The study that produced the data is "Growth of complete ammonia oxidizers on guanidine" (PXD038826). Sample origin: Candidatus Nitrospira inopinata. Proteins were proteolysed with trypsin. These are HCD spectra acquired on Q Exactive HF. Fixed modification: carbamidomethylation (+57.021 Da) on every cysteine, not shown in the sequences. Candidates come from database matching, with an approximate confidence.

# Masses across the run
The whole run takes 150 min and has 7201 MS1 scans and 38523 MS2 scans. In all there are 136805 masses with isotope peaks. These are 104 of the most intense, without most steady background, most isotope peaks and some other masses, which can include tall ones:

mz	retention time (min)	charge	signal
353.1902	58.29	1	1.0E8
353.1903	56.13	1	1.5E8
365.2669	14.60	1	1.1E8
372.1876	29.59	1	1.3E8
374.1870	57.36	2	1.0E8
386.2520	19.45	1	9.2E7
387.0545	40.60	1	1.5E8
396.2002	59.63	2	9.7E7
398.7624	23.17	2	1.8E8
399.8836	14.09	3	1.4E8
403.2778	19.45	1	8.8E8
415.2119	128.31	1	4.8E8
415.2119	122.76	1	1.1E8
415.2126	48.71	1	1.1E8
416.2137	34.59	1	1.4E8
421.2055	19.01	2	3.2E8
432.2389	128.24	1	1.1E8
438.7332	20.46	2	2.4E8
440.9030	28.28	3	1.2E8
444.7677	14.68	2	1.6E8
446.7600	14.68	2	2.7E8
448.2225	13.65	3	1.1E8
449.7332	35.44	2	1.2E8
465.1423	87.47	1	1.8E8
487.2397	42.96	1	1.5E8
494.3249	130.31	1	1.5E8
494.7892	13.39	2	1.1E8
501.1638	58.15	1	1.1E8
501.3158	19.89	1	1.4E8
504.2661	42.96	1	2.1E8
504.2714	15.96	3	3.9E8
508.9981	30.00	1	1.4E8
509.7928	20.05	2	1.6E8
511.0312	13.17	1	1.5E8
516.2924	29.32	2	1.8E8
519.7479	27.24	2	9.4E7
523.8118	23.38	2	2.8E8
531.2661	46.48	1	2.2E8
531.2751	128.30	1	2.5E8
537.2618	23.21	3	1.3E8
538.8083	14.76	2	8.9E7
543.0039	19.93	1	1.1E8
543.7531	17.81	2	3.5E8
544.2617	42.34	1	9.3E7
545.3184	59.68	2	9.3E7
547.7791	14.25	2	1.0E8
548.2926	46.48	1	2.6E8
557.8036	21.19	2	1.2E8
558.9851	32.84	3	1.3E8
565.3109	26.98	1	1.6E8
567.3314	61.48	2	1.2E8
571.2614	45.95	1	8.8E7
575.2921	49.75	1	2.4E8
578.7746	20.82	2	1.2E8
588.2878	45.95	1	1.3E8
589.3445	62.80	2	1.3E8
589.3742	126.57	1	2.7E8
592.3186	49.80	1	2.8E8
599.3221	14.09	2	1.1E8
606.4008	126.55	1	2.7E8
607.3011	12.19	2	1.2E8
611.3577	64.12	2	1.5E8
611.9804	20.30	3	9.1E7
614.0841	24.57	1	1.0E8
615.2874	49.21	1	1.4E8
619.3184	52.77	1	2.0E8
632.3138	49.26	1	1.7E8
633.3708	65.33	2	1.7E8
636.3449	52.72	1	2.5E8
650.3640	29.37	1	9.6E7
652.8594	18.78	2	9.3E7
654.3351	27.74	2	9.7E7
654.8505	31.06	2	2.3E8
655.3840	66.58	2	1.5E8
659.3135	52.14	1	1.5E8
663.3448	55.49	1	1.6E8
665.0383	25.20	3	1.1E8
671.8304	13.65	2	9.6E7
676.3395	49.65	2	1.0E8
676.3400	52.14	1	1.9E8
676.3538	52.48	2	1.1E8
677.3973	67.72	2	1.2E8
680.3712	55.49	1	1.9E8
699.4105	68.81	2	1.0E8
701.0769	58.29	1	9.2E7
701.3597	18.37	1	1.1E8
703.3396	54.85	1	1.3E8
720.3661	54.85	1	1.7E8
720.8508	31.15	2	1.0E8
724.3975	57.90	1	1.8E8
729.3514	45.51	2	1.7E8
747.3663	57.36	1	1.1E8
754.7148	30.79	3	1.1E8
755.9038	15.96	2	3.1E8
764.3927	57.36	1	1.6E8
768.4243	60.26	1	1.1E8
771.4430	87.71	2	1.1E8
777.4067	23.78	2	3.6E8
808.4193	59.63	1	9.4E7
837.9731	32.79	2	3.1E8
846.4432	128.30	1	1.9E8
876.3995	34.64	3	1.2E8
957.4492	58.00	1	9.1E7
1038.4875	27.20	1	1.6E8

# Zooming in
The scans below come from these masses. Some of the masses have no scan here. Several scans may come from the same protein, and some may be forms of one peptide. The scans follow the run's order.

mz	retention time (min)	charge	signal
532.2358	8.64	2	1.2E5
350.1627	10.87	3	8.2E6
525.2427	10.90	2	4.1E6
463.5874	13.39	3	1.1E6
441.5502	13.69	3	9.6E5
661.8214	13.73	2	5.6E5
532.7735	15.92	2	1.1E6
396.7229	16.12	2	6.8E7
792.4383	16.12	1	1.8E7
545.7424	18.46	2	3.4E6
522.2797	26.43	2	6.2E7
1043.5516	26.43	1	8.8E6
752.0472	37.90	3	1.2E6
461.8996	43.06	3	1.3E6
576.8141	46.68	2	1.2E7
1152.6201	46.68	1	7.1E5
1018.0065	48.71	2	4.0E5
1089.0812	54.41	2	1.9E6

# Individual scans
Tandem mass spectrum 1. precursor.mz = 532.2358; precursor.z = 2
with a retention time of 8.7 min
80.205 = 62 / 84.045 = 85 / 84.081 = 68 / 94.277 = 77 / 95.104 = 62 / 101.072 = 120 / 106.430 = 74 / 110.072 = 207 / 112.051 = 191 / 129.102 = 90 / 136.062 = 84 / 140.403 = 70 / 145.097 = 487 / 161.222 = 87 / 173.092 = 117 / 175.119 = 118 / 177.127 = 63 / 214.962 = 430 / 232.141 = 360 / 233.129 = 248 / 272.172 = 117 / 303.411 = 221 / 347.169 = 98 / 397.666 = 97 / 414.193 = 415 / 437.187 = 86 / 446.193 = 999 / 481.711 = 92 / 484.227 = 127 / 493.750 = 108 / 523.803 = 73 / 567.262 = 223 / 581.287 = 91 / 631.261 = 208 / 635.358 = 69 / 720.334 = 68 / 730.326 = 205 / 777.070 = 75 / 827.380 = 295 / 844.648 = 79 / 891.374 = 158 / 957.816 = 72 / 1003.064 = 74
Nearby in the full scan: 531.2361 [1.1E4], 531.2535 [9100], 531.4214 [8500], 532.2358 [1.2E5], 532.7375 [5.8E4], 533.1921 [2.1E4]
Hits:
1) TAPYM(ox)HDGR, 0.99
From: Methylamine utilization protein MauG (ccpA, A0A0S4KVN1, Candidatus Nitrospira)
Identified fragments:
110.072	imm. H
145.097	a(2)
173.092	b(2)
175.119	y(1)
232.141	y(2)
347.169	y(3)
397.666	y(6)(2+)
414.193	y(7)-CH4SO(2+)
437.187	y(7)-H2O(2+)
446.193	y(7)(2+)
481.711	y(8)(2+)
484.227	y(4)
567.262	y(5)-CH4SO
631.261	y(5)
730.326	y(6)-CH4SO
827.380	y(7)-CH4SO
891.374	y(7)

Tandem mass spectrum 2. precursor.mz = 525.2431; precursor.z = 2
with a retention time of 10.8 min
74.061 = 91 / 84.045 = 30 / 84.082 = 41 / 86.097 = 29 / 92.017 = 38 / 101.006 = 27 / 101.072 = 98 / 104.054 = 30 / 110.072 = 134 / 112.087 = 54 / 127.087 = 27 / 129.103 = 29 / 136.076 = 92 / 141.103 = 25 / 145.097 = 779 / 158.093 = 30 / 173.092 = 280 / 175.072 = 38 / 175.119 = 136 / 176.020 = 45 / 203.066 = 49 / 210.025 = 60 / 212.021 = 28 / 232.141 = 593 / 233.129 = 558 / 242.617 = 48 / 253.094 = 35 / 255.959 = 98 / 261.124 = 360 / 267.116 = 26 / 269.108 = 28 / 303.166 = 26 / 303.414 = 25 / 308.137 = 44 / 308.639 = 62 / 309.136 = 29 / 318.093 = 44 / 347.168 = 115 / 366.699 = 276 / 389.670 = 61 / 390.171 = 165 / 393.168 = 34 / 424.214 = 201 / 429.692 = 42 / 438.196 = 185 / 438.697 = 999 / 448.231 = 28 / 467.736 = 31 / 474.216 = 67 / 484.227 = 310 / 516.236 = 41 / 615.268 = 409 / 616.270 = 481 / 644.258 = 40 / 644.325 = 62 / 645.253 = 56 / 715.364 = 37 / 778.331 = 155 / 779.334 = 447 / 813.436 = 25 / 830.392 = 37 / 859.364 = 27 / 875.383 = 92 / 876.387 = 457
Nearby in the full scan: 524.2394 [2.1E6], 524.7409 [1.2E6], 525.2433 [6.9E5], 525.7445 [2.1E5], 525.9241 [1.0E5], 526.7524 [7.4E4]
Hits:
1) TAPYMHDGR at M+2, 0.99
From: Methylamine utilization protein MauG (ccpA, A0A0S4KVN1, Candidatus Nitrospira)
Identified fragments:
74.061	a(1)
104.054	imm. M
110.072	imm. H
112.087	imm. R-NH3
136.076	imm. Y
145.097	a(2)
158.093	y(1)-NH3
173.092	b(2)
175.119	y(1)
232.141	y(2)
242.617	y(4)(2+)
308.137	y(5)(2+)
308.639	y(5)(2+) isotope
347.168	y(3)
389.670	y(6)(2+)
390.171	y(6)(2+) isotope
438.196	y(7)(2+)
438.697	y(7)(2+) isotope
484.227	y(4)
615.268	y(5)
616.270	y(5) isotope
778.331	y(6)
779.334	y(6) isotope
875.383	y(7)
876.387	y(7) isotope

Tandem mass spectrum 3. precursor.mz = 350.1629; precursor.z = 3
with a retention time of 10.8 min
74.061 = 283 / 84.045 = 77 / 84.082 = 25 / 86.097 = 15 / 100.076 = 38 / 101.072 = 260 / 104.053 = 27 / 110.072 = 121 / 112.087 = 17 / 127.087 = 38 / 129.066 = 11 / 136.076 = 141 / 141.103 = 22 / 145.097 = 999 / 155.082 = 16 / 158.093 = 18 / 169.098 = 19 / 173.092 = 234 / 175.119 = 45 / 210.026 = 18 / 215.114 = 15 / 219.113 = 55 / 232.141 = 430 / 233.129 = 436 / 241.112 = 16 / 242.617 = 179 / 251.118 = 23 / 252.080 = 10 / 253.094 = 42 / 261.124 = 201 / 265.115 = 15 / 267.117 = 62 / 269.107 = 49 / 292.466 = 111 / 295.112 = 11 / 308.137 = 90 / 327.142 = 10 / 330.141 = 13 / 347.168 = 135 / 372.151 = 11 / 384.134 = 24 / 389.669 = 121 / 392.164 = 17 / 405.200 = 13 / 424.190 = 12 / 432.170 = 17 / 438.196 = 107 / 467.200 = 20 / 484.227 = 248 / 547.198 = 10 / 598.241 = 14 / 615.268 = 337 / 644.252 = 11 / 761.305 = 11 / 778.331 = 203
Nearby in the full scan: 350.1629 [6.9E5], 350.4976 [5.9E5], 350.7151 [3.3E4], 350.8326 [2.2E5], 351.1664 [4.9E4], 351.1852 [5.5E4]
Hits:
1) TAPYMHDGR at M+1, 0.99
From: Methylamine utilization protein MauG (ccpA, A0A0S4KVN1, Candidatus Nitrospira)
Identified fragments:
74.061	a(1)
104.053	imm. M
110.072	imm. H
112.087	imm. R-NH3
136.076	imm. Y
141.103	internal-AP-CO
145.097	a(2)
155.082	b(2)-H2O
158.093	y(1)-NH3
169.098	internal-AP
173.092	b(2)
175.119	y(1)
215.114	y(2)-NH3
232.141	y(2)
233.129	internal-PY-CO
241.112	internal-MH-CO
242.617	y(4)(2+)
253.094	internal-HD
261.124	internal-PY
267.117	internal-YM-CO
269.107	internal-MH
292.466	y(7)(3+)
295.112	internal-YM
308.137	y(5)(2+)
330.141	y(3)-NH3
347.168	y(3)
384.134	internal-MHD
389.669	y(6)(2+)
392.164	internal-PYM
432.170	internal-YMH
438.196	y(7)(2+)
467.200	y(4)-NH3
484.227	y(4)
547.198	internal-YMHD
598.241	y(5)-NH3
615.268	y(5)
644.252	internal-PYMHD
761.305	y(6)-NH3
778.331	y(6)

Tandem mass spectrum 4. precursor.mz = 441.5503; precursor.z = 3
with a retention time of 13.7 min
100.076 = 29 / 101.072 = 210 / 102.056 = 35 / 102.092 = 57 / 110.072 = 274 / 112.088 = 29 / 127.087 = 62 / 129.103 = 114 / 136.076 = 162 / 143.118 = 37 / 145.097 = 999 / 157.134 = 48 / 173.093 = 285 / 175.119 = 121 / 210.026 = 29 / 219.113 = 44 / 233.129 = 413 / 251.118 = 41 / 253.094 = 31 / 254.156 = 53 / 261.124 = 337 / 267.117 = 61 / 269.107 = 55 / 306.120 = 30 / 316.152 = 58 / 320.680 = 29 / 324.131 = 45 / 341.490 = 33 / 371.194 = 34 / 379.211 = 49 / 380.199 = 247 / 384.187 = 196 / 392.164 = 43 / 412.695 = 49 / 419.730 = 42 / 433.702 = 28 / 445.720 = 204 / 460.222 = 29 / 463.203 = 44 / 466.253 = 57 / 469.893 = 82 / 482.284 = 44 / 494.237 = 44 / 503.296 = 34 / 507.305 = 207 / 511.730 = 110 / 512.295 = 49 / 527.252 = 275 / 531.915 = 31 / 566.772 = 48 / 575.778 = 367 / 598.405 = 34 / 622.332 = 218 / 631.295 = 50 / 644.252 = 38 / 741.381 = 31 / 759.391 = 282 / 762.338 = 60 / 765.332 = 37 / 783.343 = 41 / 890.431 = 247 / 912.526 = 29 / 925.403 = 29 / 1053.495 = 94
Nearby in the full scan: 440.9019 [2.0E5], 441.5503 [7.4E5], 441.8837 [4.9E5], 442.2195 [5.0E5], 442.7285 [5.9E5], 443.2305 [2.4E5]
Relative to scan 1, the neutral mass is about 259.17 Da heavier. Recurring here: that scan's b(2). Shifted by that mass, divided by the ion's charge: scan 1's y(5) to 890.431 (y(7) here), y(6)(2+) to 527.252 (y(8)(2+) here), y(7)(2+) to 575.778 (y(9)(2+) here).
Hits:
1) TAPYMHDGRFK, 0.99
From: Methylamine utilization protein MauG (ccpA, A0A0S4KVN1, Candidatus Nitrospira)
Identified fragments:
110.072	imm. H
112.088	imm. R-NH3
129.103	y(1)-H2O
136.076	imm. Y
145.097	a(2)
173.093	b(2)
233.129	internal-PY-CO
253.094	internal-HD
254.156	y(4)(2+)
261.124	internal-PY
269.107	internal-MH
371.194	y(6)-H2O(2+)
380.199	y(6)(2+)
384.187	y(9)(3+)
392.164	internal-PYM
445.720	y(7)(2+)
463.203	internal-APYM
507.305	y(4)
527.252	y(8)(2+)
566.772	y(9)-H2O(2+)
575.778	y(9)(2+)
622.332	y(5)
644.252	internal-PYMHD
741.381	y(6)-H2O
759.391	y(6)
890.431	y(7)
1053.495	y(8)

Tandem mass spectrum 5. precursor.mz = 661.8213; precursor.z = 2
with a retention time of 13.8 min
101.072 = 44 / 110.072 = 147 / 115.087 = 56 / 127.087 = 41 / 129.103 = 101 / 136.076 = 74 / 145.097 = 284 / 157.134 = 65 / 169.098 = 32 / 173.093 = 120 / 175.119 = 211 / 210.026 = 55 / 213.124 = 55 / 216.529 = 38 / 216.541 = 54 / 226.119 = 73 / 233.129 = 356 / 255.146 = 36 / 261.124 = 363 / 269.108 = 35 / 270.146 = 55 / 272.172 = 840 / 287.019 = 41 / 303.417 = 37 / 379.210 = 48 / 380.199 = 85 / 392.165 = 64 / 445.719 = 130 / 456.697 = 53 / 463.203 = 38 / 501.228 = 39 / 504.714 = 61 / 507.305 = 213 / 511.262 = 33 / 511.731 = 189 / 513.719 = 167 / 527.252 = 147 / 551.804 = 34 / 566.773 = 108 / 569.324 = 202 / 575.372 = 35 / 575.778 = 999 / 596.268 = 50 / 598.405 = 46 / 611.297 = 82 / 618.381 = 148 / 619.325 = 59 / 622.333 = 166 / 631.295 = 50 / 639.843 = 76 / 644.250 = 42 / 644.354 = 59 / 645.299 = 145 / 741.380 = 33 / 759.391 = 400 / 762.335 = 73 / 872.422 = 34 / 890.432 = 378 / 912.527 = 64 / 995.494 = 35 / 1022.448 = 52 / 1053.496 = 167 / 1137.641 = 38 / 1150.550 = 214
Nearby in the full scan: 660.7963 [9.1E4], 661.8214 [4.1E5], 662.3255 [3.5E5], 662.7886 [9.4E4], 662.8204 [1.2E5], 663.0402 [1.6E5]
Same neutral mass as scan 4, at another charge and at about the same time. Shared peaks include scan 4's y(5), y(6), y(6)(2+), y(7), y(7)(2+), y(8), y(8)(2+) and y(9)(2+).
Hits:
1) TAPYMHDGRFK, 0.99
From: Methylamine utilization protein MauG (ccpA, A0A0S4KVN1, Candidatus Nitrospira)
Identified fragments:
110.072	imm. H
129.103	y(1)-H2O
136.076	imm. Y
145.097	a(2)
169.098	internal-AP
173.093	b(2)
233.129	internal-PY-CO
261.124	internal-PY
269.108	internal-MH
270.146	b(3)
380.199	y(6)(2+)
392.165	internal-PYM
445.719	y(7)(2+)
463.203	internal-APYM
507.305	y(4)
527.252	y(8)(2+)
566.773	y(9)-H2O(2+)
575.778	y(9)(2+)
611.297	y(10)(2+)
622.333	y(5)
644.250	internal-PYMHD
741.380	y(6)-H2O
759.391	y(6)
872.422	y(7)-H2O
890.432	y(7)
1053.496	y(8)
1150.550	y(9)

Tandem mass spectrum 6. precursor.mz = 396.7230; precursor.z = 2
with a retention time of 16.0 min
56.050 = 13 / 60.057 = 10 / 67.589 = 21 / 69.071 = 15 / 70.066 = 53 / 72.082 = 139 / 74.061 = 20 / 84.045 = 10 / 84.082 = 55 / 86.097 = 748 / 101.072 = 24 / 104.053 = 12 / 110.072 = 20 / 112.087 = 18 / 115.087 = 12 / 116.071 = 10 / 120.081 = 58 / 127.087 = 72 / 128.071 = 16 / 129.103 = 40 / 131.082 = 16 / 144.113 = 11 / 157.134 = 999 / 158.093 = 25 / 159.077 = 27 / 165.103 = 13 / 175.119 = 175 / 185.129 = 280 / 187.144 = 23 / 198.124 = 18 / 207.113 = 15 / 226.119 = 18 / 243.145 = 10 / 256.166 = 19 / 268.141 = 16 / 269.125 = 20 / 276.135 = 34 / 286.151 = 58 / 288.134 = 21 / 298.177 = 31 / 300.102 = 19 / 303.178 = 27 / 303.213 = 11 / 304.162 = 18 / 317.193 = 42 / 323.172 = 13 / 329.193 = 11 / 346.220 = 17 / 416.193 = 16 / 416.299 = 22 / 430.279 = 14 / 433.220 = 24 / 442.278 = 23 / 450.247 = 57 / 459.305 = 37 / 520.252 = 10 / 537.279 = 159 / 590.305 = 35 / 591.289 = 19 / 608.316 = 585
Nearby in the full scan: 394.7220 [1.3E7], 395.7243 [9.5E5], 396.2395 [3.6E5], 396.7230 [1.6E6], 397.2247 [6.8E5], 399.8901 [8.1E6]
Hits:
1) AIASFQR, 0.99
From: Methylamine utilization protein MauG (ccpA, A0A0S4KVN1, Candidatus Nitrospira)
Identified fragments:
84.045	imm. Q-NH3
86.097	imm. L/I
101.072	imm. Q
112.087	imm. R-NH3
120.081	imm. F
131.082	internal-AS-CO
157.134	a(2)
158.093	y(1)-NH3
159.077	internal-AS
175.119	y(1)
185.129	b(2)
256.166	b(3)
276.135	internal-FQ
286.151	y(2)-NH3
303.178	y(2)
433.220	y(3)-NH3
450.247	y(3)
520.252	y(4)-NH3
537.279	y(4)
590.305	y(5)-H2O
591.289	y(5)-NH3
608.316	y(5)

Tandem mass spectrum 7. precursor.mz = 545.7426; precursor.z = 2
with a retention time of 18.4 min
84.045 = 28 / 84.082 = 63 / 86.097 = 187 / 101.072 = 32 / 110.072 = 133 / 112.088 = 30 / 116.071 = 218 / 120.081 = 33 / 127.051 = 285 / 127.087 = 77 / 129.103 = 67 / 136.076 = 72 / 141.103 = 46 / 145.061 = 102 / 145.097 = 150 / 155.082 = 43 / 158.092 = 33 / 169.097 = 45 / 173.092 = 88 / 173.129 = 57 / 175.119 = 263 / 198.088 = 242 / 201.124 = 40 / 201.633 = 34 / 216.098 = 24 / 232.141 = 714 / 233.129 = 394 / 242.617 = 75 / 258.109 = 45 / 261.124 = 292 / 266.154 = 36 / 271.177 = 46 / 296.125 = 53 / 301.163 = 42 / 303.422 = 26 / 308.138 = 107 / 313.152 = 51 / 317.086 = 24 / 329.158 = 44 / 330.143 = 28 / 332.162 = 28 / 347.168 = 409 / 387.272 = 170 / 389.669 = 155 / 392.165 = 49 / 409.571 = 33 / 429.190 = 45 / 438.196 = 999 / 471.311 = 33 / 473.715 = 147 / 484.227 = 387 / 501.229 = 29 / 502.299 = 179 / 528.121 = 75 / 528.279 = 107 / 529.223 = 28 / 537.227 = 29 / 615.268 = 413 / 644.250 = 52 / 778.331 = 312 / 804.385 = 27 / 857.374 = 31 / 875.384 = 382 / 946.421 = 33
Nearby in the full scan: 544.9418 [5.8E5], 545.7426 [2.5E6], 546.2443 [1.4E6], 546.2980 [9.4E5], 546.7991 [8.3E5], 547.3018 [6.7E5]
Compared with scan 1, the neutral mass is about 27.01 Da heavier. The peaks in common include scan 1's y(1), y(2), y(3) and y(4).
Hits:
1) (carb)-TAPYMHDGR, 0.90
From: Methylamine utilization protein MauG (ccpA, A0A0S4KVN1, Candidatus Nitrospira)
Identified fragments:
110.072	imm. H
112.088	imm. R-NH3
136.076	imm. Y
141.103	internal-AP-CO
145.061	b(1)
158.092	y(1)-NH3
169.097	internal-AP
175.119	y(1)
198.088	b(2)-H2O
216.098	b(2)
232.141	y(2)
233.129	internal-PY-CO
242.617	y(4)(2+)
261.124	internal-PY
308.138	y(5)(2+)
313.152	b(3)
329.158	y(3)-H2O
330.143	y(3)-NH3
332.162	internal-APY
347.168	y(3)
389.669	y(6)(2+)
392.165	internal-PYM
429.190	y(7)-H2O(2+)
438.196	y(7)(2+)
473.715	y(8)(2+)
484.227	y(4)
529.223	internal-PYMH
537.227	precursor-NH3(2+)
615.268	y(5)
644.250	internal-PYMHD
778.331	y(6)
857.374	y(7)-H2O
875.384	y(7)
946.421	y(8)

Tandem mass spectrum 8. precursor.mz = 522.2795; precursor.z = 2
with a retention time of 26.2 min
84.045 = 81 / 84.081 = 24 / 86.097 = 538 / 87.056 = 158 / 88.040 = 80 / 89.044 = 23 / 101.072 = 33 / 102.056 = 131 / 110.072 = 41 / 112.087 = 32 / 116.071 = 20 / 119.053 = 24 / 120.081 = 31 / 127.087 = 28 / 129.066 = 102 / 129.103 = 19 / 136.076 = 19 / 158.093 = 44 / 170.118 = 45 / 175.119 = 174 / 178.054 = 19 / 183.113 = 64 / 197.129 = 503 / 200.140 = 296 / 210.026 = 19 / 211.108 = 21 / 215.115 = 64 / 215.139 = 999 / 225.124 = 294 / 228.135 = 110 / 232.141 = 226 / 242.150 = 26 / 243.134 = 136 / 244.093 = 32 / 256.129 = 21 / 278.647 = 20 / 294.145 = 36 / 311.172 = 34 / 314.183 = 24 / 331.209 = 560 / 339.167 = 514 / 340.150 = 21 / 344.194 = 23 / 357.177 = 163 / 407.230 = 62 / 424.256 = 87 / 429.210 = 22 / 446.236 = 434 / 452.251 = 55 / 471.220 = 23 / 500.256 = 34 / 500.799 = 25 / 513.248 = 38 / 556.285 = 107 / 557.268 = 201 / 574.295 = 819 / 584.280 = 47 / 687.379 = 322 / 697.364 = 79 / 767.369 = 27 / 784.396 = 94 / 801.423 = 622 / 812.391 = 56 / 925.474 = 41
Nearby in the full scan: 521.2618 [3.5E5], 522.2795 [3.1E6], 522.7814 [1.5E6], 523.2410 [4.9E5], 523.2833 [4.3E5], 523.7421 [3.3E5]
Hits:
1) EINIQDVGR, 0.99
From: Methylamine utilization protein MauG (ccpA, A0A0S4KVN1, Candidatus Nitrospira)
Identified fragments:
84.045	imm. E-H2O
86.097	imm. L/I
87.056	imm. N
88.040	imm. D
101.072	imm. Q
102.056	a(1)
112.087	imm. R-NH3
158.093	y(1)-NH3
175.119	y(1)
200.140	internal-IN-CO
215.115	y(2)-NH3
215.139	a(2)
225.124	b(2)-H2O
228.135	internal-IN
232.141	y(2)
242.150	internal-IQ
243.134	b(2)
244.093	internal-QD
278.647	y(5)-H2O(2+)
314.183	y(3)-NH3
331.209	y(3)
339.167	b(3)-H2O
340.150	b(3)-NH3
344.194	y(6)(2+)
357.177	b(3)
429.210	y(4)-NH3
446.236	y(4)
452.251	b(4)-H2O
471.220	internal-NIQD
556.285	y(5)-H2O
557.268	y(5)-NH3
574.295	y(5)
687.379	y(6)
784.396	y(7)-NH3
801.423	y(7)

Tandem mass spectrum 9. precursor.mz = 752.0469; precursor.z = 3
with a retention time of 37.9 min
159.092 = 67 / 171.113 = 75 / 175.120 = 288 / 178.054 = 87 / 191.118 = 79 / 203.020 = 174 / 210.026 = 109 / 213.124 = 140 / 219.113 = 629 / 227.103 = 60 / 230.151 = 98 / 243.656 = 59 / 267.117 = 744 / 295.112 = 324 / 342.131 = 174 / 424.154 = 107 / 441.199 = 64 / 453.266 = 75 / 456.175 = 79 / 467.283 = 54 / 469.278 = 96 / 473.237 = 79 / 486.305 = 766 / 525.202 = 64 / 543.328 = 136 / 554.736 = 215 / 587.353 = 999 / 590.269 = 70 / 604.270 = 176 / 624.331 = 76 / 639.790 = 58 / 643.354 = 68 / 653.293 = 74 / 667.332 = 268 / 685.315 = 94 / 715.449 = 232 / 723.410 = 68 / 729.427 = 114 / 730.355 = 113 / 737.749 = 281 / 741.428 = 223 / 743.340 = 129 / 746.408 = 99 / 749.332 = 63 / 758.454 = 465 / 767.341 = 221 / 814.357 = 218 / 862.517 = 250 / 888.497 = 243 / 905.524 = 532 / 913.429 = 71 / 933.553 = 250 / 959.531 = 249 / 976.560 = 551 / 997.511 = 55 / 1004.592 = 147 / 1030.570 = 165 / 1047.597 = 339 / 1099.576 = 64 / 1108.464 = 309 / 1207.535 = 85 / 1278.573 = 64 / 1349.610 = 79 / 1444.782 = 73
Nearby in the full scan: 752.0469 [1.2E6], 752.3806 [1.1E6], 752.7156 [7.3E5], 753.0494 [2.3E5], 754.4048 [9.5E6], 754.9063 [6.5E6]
Hits:
1) YMETKNPEDVAAFK(carb)TPTLR, 0.90
From: Methylamine utilization protein MauG (ccpA, A0A0S4KVN1, Candidatus Nitrospira)
Identified fragments:
171.113	internal-VA
175.120	y(1)
191.118	internal-AF-CO
219.113	internal-AF
227.103	internal-PE
230.151	internal-TK
243.656	y(4)(2+)
267.117	a(2)
295.112	b(2)
342.131	internal-PED
424.154	b(3)
441.199	internal-PEDV
453.266	y(7)(2+)
456.175	internal-NPED
469.278	y(4)-NH3
473.237	internal-ETKN
486.305	y(4)
525.202	b(4)
554.736	b(9)(2+)
587.353	y(5)
604.270	b(10)(2+)
639.790	b(11)(2+)
653.293	b(5)
741.428	y(6)-NH3
749.332	b(6)-H2O
758.454	y(6)
767.341	b(6)
888.497	y(7)-NH3
905.524	y(7)
959.531	y(8)-NH3
976.560	y(8)
1030.570	y(9)-NH3
1047.597	y(9)
1108.464	b(9)
1207.535	b(10)
1278.573	b(11)
1349.610	b(12)

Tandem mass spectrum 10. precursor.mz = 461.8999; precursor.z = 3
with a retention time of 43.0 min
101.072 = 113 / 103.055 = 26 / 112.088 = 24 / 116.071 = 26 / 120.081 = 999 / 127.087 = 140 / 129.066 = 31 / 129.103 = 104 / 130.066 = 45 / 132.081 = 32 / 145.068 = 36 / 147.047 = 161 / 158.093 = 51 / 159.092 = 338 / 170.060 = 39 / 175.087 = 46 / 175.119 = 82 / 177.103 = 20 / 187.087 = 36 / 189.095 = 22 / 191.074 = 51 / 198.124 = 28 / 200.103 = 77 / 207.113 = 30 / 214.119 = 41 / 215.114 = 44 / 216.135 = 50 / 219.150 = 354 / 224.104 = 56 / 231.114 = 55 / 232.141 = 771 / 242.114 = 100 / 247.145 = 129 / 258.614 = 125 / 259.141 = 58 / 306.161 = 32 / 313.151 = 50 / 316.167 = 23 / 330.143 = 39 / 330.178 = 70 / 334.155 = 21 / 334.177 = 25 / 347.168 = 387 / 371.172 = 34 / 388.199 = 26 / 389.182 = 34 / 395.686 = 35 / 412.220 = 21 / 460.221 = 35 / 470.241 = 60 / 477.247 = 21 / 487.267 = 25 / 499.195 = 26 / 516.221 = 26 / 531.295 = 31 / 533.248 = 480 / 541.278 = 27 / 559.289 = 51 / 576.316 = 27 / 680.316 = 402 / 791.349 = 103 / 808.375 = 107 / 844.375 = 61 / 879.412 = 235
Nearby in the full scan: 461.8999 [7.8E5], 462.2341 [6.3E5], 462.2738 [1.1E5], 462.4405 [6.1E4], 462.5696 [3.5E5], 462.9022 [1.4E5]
Hits: unknown

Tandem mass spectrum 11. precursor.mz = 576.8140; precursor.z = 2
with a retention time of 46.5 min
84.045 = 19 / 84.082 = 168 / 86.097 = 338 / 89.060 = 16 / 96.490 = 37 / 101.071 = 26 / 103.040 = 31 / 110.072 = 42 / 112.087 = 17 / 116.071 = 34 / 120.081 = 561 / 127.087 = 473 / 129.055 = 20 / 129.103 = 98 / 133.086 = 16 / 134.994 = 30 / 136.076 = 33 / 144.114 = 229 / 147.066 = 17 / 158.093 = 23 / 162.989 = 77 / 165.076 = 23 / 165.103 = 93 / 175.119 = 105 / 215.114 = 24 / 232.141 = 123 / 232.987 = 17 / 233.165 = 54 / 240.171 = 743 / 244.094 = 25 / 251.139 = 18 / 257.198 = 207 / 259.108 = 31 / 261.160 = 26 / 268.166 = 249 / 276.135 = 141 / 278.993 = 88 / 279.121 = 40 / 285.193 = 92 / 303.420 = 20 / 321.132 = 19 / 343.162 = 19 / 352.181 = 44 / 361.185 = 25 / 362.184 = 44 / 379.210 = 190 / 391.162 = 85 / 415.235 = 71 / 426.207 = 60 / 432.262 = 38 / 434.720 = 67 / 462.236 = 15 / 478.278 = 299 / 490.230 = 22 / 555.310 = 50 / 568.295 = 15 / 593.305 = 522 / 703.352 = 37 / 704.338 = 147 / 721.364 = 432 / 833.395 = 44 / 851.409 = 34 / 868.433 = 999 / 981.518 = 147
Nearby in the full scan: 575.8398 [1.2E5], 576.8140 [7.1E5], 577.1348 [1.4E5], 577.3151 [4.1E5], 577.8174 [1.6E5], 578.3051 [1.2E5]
Hits:
1) K(carb)LFQDVFGR, 0.85
From: Methylamine utilization protein MauG (ccpA, A0A0S4KVN1, Candidatus Nitrospira)
Identified fragments:
84.045	imm. Q-NH3
86.097	imm. L/I
101.071	imm. Q
112.087	imm. R-NH3
120.081	imm. F
144.114	a(1)
158.093	y(1)-NH3
175.119	y(1)
215.114	y(2)-NH3
232.141	y(2)
233.165	internal-LF-CO
244.094	internal-QD
257.198	a(2)
261.160	internal-LF
268.166	b(2)-NH3
276.135	internal-FQ
285.193	b(2)
343.162	internal-QDV
352.181	y(6)-H2O(2+)
361.185	y(6)(2+)
362.184	y(3)-NH3
379.210	y(3)
391.162	internal-FQD
415.235	b(3)-NH3
426.207	y(7)-NH3(2+)
432.262	b(3)
434.720	y(7)(2+)
478.278	y(4)
490.230	internal-FQDV
568.295	precursor-NH3(2+)
593.305	y(5)
703.352	y(6)-H2O
704.338	y(6)-NH3
721.364	y(6)
851.409	y(7)-NH3
868.433	y(7)
981.518	y(8)

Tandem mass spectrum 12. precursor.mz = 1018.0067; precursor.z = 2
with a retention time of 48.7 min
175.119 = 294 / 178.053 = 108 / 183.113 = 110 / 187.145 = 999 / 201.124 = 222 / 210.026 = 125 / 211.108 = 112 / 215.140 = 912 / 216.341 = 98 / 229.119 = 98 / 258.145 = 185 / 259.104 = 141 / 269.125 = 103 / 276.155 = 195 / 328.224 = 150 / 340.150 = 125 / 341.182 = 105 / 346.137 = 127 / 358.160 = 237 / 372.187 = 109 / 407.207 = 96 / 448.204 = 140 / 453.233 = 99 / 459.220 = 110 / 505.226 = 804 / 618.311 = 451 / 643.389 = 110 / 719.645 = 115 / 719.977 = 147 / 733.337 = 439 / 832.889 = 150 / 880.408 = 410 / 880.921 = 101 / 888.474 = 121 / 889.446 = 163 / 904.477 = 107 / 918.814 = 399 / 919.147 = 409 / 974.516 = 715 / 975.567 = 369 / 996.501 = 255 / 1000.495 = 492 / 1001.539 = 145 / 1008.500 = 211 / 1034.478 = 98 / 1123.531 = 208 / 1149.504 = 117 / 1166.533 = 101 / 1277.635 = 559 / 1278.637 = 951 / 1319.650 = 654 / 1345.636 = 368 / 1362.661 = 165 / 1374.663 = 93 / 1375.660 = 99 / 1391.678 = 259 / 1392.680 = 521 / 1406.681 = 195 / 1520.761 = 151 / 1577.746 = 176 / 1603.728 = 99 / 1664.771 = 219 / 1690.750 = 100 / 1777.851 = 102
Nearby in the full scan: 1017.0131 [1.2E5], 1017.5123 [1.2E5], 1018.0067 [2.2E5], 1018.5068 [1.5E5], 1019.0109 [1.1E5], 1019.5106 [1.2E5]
Hits: no peptide assigned

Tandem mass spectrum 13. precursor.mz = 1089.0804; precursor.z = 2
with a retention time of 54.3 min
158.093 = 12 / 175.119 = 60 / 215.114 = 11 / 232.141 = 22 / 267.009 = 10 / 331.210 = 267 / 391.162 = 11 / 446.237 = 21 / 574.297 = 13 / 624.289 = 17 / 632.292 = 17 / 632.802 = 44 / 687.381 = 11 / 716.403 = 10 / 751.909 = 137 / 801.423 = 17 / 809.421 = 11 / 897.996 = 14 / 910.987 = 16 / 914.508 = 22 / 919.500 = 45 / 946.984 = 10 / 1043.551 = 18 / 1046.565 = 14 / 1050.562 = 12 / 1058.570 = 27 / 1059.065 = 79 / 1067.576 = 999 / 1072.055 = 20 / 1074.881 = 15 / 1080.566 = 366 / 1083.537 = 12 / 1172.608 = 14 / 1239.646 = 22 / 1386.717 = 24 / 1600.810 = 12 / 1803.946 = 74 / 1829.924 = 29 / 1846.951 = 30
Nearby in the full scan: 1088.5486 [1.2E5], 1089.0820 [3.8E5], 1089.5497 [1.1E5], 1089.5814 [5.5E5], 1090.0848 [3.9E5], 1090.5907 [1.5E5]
Compared with scan 11, this peptide measures about 1024.53 Da heavier. Shared peaks include scan 11's y(1) and y(2). Moved by the same mass, divided by the ion's charge: that scan's y(7)(2+) to 946.984 (y(16)(2+) here).
Hits:
1) (carb)-KLFQDVFGREINIQDVGR, 0.75
2) K(carb)LFQDVFGREINIQDVGR, 0.10
From: Methylamine utilization protein MauG (ccpA, A0A0S4KVN1, Candidatus Nitrospira)
Identified fragments (best match):
158.093	y(1)-NH3
175.119	y(1)
215.114	y(2)-NH3
232.141	y(2)
331.210	y(3)
391.162	internal-FQD
446.237	y(4)
574.297	y(5)
687.381	y(6)
751.909	y(13)(2+)
801.423	y(7)
809.421	y(14)(2+)
914.508	y(8)
946.984	y(16)(2+)
1043.551	y(9)
1080.566	precursor-NH3(2+)
1239.646	y(11)-NH3
1386.717	y(12)-NH3
1600.810	y(14)-NH3
1829.924	b(15)-NH3
1846.951	b(15)

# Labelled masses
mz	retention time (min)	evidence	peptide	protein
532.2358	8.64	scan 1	TAPYM(ox)HDGR	ccpA
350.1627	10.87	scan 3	TAPYMHDGR at M+1	ccpA
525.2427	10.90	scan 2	TAPYMHDGR at M+2	ccpA
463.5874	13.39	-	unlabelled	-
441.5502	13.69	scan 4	TAPYMHDGRFK	ccpA
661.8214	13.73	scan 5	TAPYMHDGRFK	ccpA
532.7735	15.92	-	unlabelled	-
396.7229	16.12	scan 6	AIASFQR	ccpA
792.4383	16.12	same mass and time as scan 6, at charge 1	AIASFQR	ccpA
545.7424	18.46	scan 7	(carb)-TAPYMHDGR	ccpA
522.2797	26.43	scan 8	EINIQDVGR	ccpA
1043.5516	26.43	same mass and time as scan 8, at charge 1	EINIQDVGR	ccpA
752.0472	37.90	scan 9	YMETKNPEDVAAFK(carb)TPTLR	ccpA
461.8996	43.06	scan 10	unlabelled	-
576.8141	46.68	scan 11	K(carb)LFQDVFGR	ccpA
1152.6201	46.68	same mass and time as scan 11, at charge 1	K(carb)LFQDVFGR	ccpA
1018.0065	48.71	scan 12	unlabelled	-
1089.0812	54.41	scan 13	(carb)-KLFQDVFGREINIQDVGR (site uncertain)	ccpA

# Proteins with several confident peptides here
- Scans 1, 2, 3, 4, 5, 6, 7, 8, 9, 11 and 13: 7 peptides of Methylamine utilization protein MauG (ccpA, A0A0S4KVN1, Candidatus Nitrospira). These scans cover residues 196-220, 289-307 and 312-322 of its 381 residues.